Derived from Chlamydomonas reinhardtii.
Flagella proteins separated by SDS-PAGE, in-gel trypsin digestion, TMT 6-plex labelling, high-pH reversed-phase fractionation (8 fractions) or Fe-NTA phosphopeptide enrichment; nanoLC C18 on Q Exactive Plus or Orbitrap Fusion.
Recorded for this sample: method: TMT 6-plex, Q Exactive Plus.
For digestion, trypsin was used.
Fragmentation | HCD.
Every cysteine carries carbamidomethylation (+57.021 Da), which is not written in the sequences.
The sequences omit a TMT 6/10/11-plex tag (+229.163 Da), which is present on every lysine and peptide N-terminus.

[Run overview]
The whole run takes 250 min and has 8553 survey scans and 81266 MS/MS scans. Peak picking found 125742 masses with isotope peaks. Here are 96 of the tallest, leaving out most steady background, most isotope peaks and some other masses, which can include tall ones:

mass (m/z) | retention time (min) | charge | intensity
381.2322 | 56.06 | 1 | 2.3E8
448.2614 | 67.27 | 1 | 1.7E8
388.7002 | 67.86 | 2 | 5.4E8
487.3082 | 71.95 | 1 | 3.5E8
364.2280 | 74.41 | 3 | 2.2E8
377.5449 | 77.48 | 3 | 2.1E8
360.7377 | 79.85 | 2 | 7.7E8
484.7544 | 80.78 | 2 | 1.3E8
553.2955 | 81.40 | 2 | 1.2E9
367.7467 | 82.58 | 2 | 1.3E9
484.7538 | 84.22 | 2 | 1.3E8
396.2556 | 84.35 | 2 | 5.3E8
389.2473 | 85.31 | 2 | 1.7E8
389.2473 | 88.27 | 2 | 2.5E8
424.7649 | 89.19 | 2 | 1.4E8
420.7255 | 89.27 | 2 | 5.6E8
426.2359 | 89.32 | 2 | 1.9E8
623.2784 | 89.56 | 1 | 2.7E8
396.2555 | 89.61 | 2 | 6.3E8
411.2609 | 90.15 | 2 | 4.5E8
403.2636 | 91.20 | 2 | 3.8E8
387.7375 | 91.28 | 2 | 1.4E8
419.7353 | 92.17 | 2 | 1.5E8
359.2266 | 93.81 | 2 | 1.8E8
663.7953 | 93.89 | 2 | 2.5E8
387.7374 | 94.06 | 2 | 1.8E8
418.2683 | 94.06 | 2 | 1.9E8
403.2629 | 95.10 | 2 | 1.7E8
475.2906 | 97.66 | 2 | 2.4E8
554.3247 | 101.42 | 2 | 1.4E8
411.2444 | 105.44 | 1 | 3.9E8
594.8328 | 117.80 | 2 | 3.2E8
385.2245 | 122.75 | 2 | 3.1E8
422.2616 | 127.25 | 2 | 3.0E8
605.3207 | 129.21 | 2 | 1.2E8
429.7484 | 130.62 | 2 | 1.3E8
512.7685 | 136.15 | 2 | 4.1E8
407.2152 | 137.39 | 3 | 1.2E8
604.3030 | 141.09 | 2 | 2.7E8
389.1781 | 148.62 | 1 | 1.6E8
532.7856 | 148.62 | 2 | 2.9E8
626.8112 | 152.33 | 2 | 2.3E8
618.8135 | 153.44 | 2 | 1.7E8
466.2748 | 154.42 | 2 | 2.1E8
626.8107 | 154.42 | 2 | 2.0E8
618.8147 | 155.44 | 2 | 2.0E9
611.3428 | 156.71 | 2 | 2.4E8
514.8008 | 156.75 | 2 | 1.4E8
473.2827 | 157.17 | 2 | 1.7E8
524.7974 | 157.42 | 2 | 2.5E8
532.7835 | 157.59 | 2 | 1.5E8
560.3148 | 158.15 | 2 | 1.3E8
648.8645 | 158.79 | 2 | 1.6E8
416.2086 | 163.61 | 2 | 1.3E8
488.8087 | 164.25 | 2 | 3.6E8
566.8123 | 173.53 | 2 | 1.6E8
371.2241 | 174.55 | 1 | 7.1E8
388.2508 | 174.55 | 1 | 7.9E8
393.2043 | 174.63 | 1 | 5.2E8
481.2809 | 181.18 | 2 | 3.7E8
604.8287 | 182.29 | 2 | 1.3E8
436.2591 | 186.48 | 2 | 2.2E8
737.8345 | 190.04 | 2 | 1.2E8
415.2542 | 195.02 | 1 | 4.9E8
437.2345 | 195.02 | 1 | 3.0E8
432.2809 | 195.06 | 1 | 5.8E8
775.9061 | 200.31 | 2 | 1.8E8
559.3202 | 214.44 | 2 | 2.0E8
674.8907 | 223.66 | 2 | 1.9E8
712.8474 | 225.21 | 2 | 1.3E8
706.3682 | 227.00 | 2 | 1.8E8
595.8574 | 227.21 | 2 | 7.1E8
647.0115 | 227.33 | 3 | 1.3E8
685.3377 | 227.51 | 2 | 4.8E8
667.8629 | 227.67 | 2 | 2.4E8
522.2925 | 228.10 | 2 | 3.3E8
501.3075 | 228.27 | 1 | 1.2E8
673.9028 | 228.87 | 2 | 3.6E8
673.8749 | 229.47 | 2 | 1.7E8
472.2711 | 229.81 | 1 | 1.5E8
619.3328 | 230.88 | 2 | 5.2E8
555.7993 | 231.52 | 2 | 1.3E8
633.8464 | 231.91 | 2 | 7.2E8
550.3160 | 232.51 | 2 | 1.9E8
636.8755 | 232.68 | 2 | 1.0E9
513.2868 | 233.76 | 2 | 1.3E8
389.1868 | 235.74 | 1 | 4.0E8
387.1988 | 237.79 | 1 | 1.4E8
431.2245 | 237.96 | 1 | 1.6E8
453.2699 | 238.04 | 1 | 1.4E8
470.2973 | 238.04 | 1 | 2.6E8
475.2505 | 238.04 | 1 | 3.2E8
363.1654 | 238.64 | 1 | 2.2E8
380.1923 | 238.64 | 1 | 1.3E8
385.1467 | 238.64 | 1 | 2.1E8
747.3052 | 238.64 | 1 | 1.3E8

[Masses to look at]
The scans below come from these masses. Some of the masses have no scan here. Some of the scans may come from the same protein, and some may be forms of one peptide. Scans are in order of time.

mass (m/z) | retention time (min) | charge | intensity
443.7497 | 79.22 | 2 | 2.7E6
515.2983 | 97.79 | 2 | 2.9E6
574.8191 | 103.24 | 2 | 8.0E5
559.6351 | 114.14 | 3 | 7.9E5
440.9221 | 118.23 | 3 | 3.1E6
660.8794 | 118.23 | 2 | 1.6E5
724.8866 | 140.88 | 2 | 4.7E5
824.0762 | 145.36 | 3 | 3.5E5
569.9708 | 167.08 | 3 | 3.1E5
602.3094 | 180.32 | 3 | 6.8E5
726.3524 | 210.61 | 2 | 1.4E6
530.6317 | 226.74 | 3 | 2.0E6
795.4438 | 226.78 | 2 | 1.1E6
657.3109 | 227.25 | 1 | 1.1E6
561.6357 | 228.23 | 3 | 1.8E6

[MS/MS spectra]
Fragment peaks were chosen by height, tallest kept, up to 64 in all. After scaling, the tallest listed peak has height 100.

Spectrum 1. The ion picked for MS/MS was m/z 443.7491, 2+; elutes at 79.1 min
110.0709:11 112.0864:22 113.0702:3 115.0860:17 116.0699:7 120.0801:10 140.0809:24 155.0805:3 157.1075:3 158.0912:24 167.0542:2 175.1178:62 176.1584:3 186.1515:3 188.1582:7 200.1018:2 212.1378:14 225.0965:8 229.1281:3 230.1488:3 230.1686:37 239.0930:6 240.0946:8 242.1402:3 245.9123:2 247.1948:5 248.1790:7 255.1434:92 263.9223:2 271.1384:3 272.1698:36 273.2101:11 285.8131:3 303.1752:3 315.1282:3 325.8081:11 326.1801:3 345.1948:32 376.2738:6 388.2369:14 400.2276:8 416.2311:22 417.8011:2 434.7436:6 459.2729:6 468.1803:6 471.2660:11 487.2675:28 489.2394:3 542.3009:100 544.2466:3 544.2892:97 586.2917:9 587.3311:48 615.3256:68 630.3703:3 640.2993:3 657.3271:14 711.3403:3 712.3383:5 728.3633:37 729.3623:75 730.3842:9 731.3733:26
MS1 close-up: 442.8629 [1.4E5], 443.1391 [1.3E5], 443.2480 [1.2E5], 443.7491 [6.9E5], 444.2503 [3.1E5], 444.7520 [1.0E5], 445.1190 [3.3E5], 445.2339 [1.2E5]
Potential peptides:
  DAAGAPR, 80%
Protein: Uncharacterized protein (CHLRE_16g688050v5, A0A2K3CUK8), if the peptide is right
Annotated peaks: 112.0864 = immonium R-NH3 | 157.1075 = y1-H2O | 158.0912 = y1-NH3 | 175.1178 = y1 | 200.1018 = internal AAG | 230.1686 = whole tag | 255.1434 = y2-NH3 | 271.1384 = internal AAGA | 272.1698 = y2 | 326.1801 = y3-NH3 | 345.1948 = b1 | 388.2369 = a2 | 400.2276 = y4 | 416.2311 = b2 | 434.7436 = precursor-H2O++ | 459.2729 = a3 | 471.2660 = y5 | 487.2675 = b3 | 542.3009 = y6 | 544.2892 = b4 | 587.3311 = a5 | 615.3256 = b5

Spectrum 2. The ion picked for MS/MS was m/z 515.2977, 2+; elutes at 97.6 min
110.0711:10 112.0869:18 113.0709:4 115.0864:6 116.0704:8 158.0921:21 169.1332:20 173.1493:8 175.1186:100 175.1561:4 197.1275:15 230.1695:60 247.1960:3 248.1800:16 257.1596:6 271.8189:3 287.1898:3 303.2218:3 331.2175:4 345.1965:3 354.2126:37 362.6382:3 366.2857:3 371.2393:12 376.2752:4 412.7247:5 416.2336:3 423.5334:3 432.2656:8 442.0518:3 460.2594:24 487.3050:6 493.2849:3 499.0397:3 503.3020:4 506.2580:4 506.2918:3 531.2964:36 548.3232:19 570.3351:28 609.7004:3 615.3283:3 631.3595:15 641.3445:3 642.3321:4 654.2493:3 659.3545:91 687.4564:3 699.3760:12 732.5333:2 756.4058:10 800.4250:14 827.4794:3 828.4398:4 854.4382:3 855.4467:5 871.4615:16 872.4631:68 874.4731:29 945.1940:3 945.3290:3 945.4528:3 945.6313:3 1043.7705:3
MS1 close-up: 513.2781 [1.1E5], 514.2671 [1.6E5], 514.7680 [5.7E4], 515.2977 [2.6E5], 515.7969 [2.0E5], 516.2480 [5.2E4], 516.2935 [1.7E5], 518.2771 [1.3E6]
Potential peptides:
  TEAQPVR, 99%
Protein: TIR domain-containing protein (CHLRE_01g033000v5, A0A2K3E6V3)
Annotated peaks: 112.0869 = immonium R-NH3 | 158.0921 = y1-NH3 | 169.1332 = internal PV-CO | 175.1186 = y1 | 197.1275 = internal PV | 230.1695 = whole tag | 257.1596 = y2-NH3 | 303.2218 = a1 | 331.2175 = b1 | 354.2126 = y3-NH3 | 371.2393 = y3 | 432.2656 = a2 | 460.2594 = b2 | 503.3020 = a3 | 506.2918 = precursor-H2O++ | 531.2964 = b3 | 570.3351 = y5 | 631.3595 = a4 | 641.3445 = b4-H2O | 642.3321 = b4-NH3 | 659.3545 = b4 | 699.3760 = y6 | 756.4058 = b5

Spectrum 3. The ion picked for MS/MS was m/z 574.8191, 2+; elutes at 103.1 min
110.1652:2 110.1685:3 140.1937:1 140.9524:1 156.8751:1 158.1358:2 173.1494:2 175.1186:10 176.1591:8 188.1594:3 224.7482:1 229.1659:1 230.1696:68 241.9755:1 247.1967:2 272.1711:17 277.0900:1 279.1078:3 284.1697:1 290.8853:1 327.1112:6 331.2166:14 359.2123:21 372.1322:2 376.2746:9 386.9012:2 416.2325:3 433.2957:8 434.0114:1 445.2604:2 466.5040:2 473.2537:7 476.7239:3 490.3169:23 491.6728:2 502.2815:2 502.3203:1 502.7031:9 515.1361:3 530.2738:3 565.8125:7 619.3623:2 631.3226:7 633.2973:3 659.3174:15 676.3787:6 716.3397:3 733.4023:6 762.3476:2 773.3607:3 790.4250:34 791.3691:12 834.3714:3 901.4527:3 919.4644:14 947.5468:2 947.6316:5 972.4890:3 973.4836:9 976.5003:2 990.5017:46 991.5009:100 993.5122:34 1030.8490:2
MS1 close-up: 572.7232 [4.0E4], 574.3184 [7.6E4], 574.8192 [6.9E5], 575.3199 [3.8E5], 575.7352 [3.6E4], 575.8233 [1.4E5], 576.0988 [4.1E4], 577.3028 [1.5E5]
Potential peptides:
  EGGGEGGK, 99%
Protein: Uncharacterized protein (CHLRE_16g688050v5, A0A2K3CUK8)
Annotated peaks: 230.1696 = whole tag | 331.2166 = a1 | 359.2123 = b1 | 376.2746 = y1 | 416.2325 = b2 | 433.2957 = y2 | 445.2604 = a3 | 473.2537 = b3 | 490.3169 = y3 | 502.2815 = a4 | 530.2738 = b4 | 565.8125 = precursor-H2O++ | 619.3623 = y4 | 631.3226 = a5 | 659.3174 = b5 | 676.3787 = y5 | 716.3397 = b6 | 733.4023 = y6 | 773.3607 = b7 | 790.4250 = y7

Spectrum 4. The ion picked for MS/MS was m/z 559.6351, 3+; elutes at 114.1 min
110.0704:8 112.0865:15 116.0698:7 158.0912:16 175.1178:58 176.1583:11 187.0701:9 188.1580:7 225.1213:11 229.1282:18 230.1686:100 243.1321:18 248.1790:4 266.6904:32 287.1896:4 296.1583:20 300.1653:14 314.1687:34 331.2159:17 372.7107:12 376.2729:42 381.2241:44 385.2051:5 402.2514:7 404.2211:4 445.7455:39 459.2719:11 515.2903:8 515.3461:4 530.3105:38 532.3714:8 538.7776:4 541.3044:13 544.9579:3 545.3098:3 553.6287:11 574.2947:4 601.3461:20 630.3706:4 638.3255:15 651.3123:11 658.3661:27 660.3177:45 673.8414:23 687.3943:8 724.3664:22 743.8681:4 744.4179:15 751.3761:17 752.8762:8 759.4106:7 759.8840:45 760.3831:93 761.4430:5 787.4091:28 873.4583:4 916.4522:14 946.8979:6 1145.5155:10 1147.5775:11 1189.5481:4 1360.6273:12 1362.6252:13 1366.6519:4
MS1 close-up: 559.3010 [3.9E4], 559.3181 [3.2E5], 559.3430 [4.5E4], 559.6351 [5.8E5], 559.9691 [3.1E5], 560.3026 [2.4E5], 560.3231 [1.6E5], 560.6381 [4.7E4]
Potential peptides:
  TAGAAGEEGGDRK, 99%
Protein: Uncharacterized protein (CHLRE_16g688050v5, A0A2K3CUK8)
Annotated peaks: 112.0865 = immonium R-NH3 | 187.0701 = internal GE | 230.1686 = whole tag | 266.6904 = y2++ | 331.2159 = b1 | 372.7107 = y5-NH3++ | 376.2729 = y1 | 381.2241 = y5++ | 402.2514 = b2 | 445.7455 = y6++ | 459.2719 = b3 | 515.3461 = y2-NH3 | 530.3105 = b4 | 532.3714 = y2 | 538.7776 = y8++ | 553.6287 = precursor-H2O+++ | 574.2947 = y9++ | 601.3461 = b5 | 630.3706 = y3-NH3 | 638.3255 = y11++ | 651.3123 = b12++ | 658.3661 = b6 | 673.8414 = y12++ | 687.3943 = y4-NH3 | 744.4179 = y5-NH3 | 759.4106 = a7 | 761.4430 = y5 | 787.4091 = b7 | 873.4583 = y6-NH3 | 916.4522 = b8 | 1145.5155 = b11 | 1147.5775 = y9

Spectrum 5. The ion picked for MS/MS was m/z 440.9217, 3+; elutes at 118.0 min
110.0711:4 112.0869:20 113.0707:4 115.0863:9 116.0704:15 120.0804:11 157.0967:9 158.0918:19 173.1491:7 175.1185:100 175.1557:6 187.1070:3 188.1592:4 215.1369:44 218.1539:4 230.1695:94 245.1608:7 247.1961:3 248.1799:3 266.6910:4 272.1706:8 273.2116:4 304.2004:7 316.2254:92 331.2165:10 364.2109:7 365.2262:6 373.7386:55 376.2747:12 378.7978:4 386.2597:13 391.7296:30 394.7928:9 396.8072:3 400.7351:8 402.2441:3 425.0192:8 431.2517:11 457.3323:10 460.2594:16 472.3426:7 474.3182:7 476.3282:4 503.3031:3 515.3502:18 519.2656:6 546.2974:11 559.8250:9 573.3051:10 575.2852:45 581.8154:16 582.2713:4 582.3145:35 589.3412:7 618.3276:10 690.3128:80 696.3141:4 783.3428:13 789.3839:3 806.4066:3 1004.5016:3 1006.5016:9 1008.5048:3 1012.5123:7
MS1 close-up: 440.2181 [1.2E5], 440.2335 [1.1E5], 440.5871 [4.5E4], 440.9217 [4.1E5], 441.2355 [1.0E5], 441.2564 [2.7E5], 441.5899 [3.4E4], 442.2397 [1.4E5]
Potential peptides:
  TEDDVKR, 99%
Protein: SKP1-like protein (CHLRE_12g501200v5, A8IJ79)
Annotated peaks: 112.0869 = immonium R-NH3 | 158.0918 = y1-NH3 | 175.1185 = y1 | 230.1695 = whole tag | 266.6910 = y2++ | 316.2254 = y3++ | 331.2165 = b1 | 365.2262 = y4-NH3++ | 373.7386 = y4++ | 431.2517 = y5++ | 457.3323 = internal VK | 460.2594 = b2 | 515.3502 = y2-NH3 | 575.2852 = b3 | 690.3128 = b4 | 789.3839 = b5

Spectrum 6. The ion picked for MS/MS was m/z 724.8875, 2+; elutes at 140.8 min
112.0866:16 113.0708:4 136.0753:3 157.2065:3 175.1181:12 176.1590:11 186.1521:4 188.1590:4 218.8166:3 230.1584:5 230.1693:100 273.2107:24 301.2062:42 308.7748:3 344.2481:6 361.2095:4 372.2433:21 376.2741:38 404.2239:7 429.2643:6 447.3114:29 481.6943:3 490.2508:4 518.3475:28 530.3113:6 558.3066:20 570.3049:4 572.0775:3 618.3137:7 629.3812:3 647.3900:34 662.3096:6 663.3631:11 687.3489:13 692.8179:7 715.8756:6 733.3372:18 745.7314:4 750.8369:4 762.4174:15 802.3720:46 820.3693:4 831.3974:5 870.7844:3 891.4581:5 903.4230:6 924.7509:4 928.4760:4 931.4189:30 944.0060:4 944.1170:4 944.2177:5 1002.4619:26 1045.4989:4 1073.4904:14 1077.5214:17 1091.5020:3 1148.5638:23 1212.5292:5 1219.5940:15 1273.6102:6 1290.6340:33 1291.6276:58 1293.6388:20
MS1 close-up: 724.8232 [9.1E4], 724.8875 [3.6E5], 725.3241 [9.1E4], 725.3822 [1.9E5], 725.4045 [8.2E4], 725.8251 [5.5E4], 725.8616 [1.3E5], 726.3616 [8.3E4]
Potential peptides:
  AAGEEDEAAK, 99%
Protein: Uncharacterized protein (CHLRE_16g688050v5, A0A2K3CUK8)
Annotated peaks: 230.1693 = whole tag | 273.2107 = a1 | 301.2062 = b1 | 344.2481 = a2 | 372.2433 = b2 | 376.2741 = y1 | 429.2643 = b3 | 447.3114 = y2 | 518.3475 = y3 | 530.3113 = a4 | 558.3066 = b4 | 629.3812 = y4-H2O | 647.3900 = y4 | 687.3489 = b5 | 715.8756 = precursor-H2O++ | 762.4174 = y5 | 802.3720 = b6 | 891.4581 = y6 | 903.4230 = a7 | 931.4189 = b7 | 1002.4619 = b8 | 1045.4989 = a9 | 1073.4904 = b9 | 1077.5214 = y8 | 1148.5638 = y9

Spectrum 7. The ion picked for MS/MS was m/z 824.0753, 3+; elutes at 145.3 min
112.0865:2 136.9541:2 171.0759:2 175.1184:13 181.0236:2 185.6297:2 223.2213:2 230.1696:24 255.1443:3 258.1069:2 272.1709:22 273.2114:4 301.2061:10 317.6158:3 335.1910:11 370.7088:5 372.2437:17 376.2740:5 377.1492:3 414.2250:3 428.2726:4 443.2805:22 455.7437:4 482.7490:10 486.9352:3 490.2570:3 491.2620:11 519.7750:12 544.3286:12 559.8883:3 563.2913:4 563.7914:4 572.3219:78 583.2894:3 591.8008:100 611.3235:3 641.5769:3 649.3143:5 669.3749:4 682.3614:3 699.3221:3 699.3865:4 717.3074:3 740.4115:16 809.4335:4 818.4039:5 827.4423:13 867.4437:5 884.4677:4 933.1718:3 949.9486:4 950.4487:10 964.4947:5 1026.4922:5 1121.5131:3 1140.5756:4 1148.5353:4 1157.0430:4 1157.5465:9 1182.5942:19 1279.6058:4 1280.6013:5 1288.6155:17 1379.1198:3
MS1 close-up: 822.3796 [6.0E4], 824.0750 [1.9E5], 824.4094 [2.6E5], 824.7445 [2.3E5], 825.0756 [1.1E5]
Potential peptides:
  AAAEPASTSSAN[+0.9840]GSGPGGAAAERPR, 99%
Protein: Uncharacterized protein (CHLRE_16g688050v5, A0A2K3CUK8)
Annotated peaks: 112.0865 = immonium R-NH3 | 175.1184 = y1 | 230.1696 = whole tag | 255.1443 = y2-NH3 | 272.1709 = y2 | 273.2114 = a1 | 301.2061 = b1 | 372.2437 = b2 | 414.2250 = y8++ | 428.2726 = y3 | 443.2805 = b3 | 482.7490 = y10-NH3++ | 491.2620 = y10++ | 519.7750 = y11++ | 544.3286 = a4 | 563.2913 = y12++ | 563.7914 = y12++ 13C | 572.3219 = b4 | 583.2894 = y13-NH3++ | 591.8008 = y13++ | 611.3235 = y5-NH3 | 649.3143 = y14++ | 669.3749 = b5 | 682.3614 = y6-NH3 | 699.3865 = y6 | 740.4115 = b6 | 809.4335 = b7-H2O | 818.4039 = precursor-NH3+++ | 827.4423 = b7 | 867.4437 = y9-NH3 | 884.4677 = y9 | 949.9486 = y21++ | 964.4947 = y10-NH3 | 1182.5942 = y13 | 1279.6058 = y14-H2O | 1280.6013 = y14-NH3 | 1288.6155 = b12

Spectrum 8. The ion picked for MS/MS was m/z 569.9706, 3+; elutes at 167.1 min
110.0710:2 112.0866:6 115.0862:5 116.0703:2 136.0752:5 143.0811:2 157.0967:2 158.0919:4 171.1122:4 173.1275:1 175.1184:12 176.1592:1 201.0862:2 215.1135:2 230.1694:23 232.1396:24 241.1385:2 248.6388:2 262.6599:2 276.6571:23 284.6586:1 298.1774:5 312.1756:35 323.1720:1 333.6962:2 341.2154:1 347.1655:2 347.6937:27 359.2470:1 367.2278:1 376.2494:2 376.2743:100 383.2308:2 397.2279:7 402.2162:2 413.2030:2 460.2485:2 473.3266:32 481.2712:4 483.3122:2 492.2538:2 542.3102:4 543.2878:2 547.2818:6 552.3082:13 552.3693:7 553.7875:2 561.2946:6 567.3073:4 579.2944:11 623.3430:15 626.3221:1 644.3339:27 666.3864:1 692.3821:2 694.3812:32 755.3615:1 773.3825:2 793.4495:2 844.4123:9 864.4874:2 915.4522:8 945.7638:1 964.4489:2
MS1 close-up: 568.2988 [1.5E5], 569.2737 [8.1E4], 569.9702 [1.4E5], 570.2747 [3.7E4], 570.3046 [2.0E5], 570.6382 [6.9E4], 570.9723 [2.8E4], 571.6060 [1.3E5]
Potential peptides:
  HGGAAAVAAEPSLDGR, 99%
Protein: TIR domain-containing protein (CHLRE_01g033000v5, A0A2K3E6V3)
Annotated peaks: 110.0710 = immonium H | 112.0866 = immonium R-NH3 | 115.0862 = internal AA-CO | 143.0811 = internal AA | 158.0919 = y1-NH3 | 171.1122 = internal AV | 175.1184 = y1 | 201.0862 = internal AE | 215.1135 = y2-NH3 | 230.1694 = whole tag | 232.1396 = y2 | 241.1385 = b3++ | 276.6571 = b4++ | 298.1774 = internal PSL | 312.1756 = b5++ | 347.1655 = y3 | 347.6937 = b6++ | 367.2278 = b1 | 397.2279 = b7++ | 413.2030 = internal PSLD | 460.2485 = y4 | 481.2712 = b3 | 547.2818 = y5 | 552.3082 = b4 | 623.3430 = b5 | 626.3221 = y6-H2O | 644.3339 = y6 | 666.3864 = a6 | 694.3812 = b6 | 755.3615 = y7-H2O | 773.3825 = y7 | 793.4495 = b7 | 844.4123 = y8 | 864.4874 = b8 | 915.4522 = y9

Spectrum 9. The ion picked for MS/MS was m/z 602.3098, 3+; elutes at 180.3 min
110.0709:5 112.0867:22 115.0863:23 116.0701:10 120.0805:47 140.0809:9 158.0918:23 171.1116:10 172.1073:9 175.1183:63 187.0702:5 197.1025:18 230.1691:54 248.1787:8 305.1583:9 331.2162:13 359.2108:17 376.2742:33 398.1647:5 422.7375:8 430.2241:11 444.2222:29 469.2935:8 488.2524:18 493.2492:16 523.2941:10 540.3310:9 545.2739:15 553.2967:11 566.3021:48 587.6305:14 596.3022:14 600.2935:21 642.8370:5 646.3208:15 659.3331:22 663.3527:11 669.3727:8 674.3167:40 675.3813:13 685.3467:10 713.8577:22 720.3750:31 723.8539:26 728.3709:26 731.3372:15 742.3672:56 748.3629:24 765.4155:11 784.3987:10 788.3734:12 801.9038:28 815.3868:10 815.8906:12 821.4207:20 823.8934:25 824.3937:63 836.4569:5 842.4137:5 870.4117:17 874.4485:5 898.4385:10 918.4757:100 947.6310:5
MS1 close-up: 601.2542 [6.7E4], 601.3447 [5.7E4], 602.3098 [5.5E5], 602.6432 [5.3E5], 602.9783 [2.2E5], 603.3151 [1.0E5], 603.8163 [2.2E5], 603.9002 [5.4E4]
Potential peptides:
  EEGEGRPTGGLGGGFR, 99%
Protein: Uncharacterized protein (CHLRE_16g688050v5, A0A2K3CUK8)
Annotated peaks: 112.0867 = immonium R-NH3 | 120.0805 = immonium F | 158.0918 = y1-NH3 | 171.1116 = internal GL | 175.1183 = y1 | 187.0702 = internal EG | 230.1691 = whole tag | 305.1583 = y2-NH3 | 331.2162 = a1 | 359.2108 = b1 | 444.2222 = b6++ | 488.2524 = b2 | 493.2492 = y5 | 545.2739 = b3 | 566.3021 = y12++ | 596.3022 = precursor-H2O+++ | 600.2935 = b10++ | 646.3208 = y7-NH3 | 659.3331 = y14++ | 663.3527 = y7 | 674.3167 = b4 | 685.3467 = b12++ | 713.8577 = b13++ | 720.3750 = y8 | 723.8539 = y15++ | 731.3372 = b5 | 742.3672 = b14++ | 821.4207 = y9 | 870.4117 = b6-NH3 | 918.4757 = y10

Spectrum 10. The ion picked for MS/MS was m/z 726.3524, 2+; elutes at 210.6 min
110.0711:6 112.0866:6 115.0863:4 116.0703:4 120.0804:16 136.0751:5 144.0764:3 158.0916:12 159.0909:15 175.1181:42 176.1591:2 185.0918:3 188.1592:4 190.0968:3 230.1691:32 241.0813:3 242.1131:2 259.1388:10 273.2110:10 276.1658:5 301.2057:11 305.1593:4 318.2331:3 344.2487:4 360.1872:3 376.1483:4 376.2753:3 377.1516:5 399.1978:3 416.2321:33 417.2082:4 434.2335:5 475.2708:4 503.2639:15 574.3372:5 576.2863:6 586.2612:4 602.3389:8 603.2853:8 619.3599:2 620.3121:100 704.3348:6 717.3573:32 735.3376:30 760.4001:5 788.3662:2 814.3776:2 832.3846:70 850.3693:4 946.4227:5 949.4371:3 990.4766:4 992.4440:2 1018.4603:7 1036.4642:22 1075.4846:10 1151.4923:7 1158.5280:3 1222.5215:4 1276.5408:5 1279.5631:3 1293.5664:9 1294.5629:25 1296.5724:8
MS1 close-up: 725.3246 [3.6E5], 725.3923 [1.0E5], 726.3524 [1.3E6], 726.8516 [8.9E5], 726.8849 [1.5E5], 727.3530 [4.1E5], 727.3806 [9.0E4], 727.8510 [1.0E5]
Potential peptides:
  ADSVDDWGTTR, 99%
Protein: Uncharacterized protein (CHLRE_16g688050v5, A0A2K3CUK8)
Annotated peaks: 112.0866 = immonium R-NH3 | 158.0916 = y1-NH3 | 159.0909 = immonium W | 175.1181 = y1 | 230.1691 = whole tag | 259.1388 = y2-NH3 | 273.2110 = a1 | 276.1658 = y2 | 301.2057 = b1 | 360.1872 = y3-NH3 | 416.2321 = b2 | 417.2082 = y4-NH3 | 434.2335 = y4 | 475.2708 = a3 | 503.2639 = b3 | 603.2853 = y5-NH3 | 620.3121 = y5 | 717.3573 = b5 | 735.3376 = y6 | 814.3776 = b6-H2O | 832.3846 = b6 | 850.3693 = y7 | 949.4371 = y8 | 1018.4603 = b7 | 1036.4642 = y9 | 1075.4846 = b8 | 1151.4923 = y10 | 1158.5280 = b9-H2O

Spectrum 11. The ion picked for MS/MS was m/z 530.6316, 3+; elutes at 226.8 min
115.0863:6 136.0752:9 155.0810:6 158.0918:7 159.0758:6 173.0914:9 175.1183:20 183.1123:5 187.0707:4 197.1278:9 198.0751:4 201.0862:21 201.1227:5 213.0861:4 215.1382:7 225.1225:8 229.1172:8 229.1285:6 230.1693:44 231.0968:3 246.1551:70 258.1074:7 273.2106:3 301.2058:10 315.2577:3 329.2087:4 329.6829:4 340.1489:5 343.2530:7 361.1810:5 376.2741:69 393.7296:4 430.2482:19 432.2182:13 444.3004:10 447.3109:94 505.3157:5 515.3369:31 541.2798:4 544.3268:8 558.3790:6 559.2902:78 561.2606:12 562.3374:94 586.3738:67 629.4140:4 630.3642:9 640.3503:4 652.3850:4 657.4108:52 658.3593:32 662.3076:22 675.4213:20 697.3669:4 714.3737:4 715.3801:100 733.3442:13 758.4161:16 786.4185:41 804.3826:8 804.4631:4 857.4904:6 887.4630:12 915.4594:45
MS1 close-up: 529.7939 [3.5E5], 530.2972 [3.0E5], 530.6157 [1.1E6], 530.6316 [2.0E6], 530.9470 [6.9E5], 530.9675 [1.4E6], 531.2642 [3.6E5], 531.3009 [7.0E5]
Potential peptides:
  AEEVGAELDAK, 99%
Protein: Uncharacterized protein (CHLRE_16g688050v5, A0A2K3CUK8)
Annotated peaks: 159.0758 = internal DA-CO | 173.0914 = internal AE-CO | 187.0707 = internal DA | 201.0862 = internal AE | 201.1227 = internal EV-CO | 229.1172 = internal EV | 230.1693 = whole tag | 258.1074 = internal GAE | 273.2106 = a1 | 301.2058 = b1 | 329.2087 = y4-H2O++ | 376.2741 = y1 | 393.7296 = y5-H2O++ | 430.2482 = b2 | 447.3109 = y2 | 541.2798 = b3-H2O | 544.3268 = y3-H2O | 559.2902 = b3 | 562.3374 = y3 | 630.3642 = a4 | 640.3503 = b4-H2O | 657.4108 = y4-H2O | 658.3593 = b4 | 675.4213 = y4 | 697.3669 = b5-H2O | 715.3801 = b5 | 758.4161 = a6 | 786.4185 = b6 | 804.4631 = y5 | 857.4904 = y6-H2O | 887.4630 = a7 | 915.4594 = b7
Probably co-isolated: LTAAAEAATEADAR (3+), giving 175.1183 = y1 | 246.1551 = y2 | 361.1810 = y3 | 432.2182 = y4 | 444.3004 = b2 | 515.3369 = b3 | 561.2606 = y5 | 586.3738 = b4 | 662.3076 = y6 | 733.3442 = y7 | 804.3826 = y8

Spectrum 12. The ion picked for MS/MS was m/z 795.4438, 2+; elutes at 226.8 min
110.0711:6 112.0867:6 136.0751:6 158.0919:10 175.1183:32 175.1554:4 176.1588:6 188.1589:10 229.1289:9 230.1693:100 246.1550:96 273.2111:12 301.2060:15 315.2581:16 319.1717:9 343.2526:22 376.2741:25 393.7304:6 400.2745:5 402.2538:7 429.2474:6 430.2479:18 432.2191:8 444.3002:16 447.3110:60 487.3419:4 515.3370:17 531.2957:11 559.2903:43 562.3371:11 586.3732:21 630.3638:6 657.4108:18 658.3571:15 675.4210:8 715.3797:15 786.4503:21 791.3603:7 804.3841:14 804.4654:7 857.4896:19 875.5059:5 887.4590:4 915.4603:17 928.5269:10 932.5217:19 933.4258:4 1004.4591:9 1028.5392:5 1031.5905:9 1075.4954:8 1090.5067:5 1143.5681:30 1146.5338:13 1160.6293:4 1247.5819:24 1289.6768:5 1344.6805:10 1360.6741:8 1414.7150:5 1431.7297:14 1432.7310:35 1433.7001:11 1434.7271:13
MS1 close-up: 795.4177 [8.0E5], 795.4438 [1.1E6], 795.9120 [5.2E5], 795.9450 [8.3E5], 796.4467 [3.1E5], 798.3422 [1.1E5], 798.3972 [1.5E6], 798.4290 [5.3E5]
The same neutral mass as scan 11, at another charge and at about the same time. Shared peaks include scan 11's b4, b5, b7, y1, y2, y3, y4 and y5.
Potential peptides:
  AEEVGAELDAK, 99%
Protein: Uncharacterized protein (CHLRE_16g688050v5, A0A2K3CUK8)
Annotated peaks: 230.1693 = whole tag | 273.2111 = a1 | 301.2060 = b1 | 376.2741 = y1 | 393.7304 = y5-H2O++ | 402.2538 = a2 | 429.2474 = y6-H2O++ | 430.2479 = b2 | 447.3110 = y2 | 531.2957 = a3 | 559.2903 = b3 | 562.3371 = y3 | 630.3638 = a4 | 657.4108 = y4-H2O | 658.3571 = b4 | 675.4210 = y4 | 715.3797 = b5 | 804.4654 = y5 | 857.4896 = y6-H2O | 875.5059 = y6 | 887.4590 = a7 | 915.4603 = b7 | 932.5217 = y7 | 1028.5392 = b8 | 1031.5905 = y8 | 1143.5681 = b9 | 1160.6293 = y9 | 1289.6768 = y10
Probably co-isolated: LTAAAEAATEADAR (2+), giving 175.1183 = y1 | 246.1550 = y2 | 432.2191 = y4 | 444.3002 = b2 | 515.3370 = b3 | 586.3732 = b4 | 786.4503 = b6 | 804.3841 = y8 | 928.5269 = b8 | 933.4258 = y9 | 1004.4591 = y10 | 1075.4954 = y11 | 1146.5338 = y12 | 1247.5819 = y13 | 1344.6805 = b12

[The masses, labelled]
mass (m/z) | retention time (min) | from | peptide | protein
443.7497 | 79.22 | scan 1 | DAAGAPR (uncertain) | Uncharacterized protein (A0A2K3CUK8), if the peptide is right
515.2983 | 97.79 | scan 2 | TEAQPVR | TIR domain-containing protein (A0A2K3E6V3)
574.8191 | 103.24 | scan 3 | EGGGEGGK | Uncharacterized protein (A0A2K3CUK8)
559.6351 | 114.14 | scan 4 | TAGAAGEEGGDRK | Uncharacterized protein (A0A2K3CUK8)
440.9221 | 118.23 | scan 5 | TEDDVKR | SKP1-like protein (A8IJ79)
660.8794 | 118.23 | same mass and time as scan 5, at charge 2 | TEDDVKR | SKP1-like protein (A8IJ79)
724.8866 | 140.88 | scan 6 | AAGEEDEAAK | Uncharacterized protein (A0A2K3CUK8)
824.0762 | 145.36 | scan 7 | AAAEPASTSSAN[+0.9840]GSGPGGAAAERPR | Uncharacterized protein (A0A2K3CUK8)
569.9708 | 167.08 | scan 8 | HGGAAAVAAEPSLDGR | TIR domain-containing protein (A0A2K3E6V3)
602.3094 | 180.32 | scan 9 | EEGEGRPTGGLGGGFR | Uncharacterized protein (A0A2K3CUK8)
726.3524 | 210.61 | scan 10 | ADSVDDWGTTR | Uncharacterized protein (A0A2K3CUK8)
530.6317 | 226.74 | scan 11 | AEEVGAELDAK | Uncharacterized protein (A0A2K3CUK8)
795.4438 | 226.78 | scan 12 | AEEVGAELDAK | Uncharacterized protein (A0A2K3CUK8)
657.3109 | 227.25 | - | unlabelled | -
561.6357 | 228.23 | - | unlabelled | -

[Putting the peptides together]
- Scans 2 and 8: 2 peptides of TIR domain-containing protein (CHLRE_01g033000v5, A0A2K3E6V3). These scans cover residues 517-532 and 1507-1513 of its 1534 residues.
- Scans 3, 4, 6, 7, 9, 10, 11 and 12: 7 peptides of Uncharacterized protein (CHLRE_16g688050v5, A0A2K3CUK8). These scans cover residues 84-99, 129-139, 289-313, 320-332, 394-403, 406-416 and 441-448 of its 503 residues. Scan 1 may belong here too.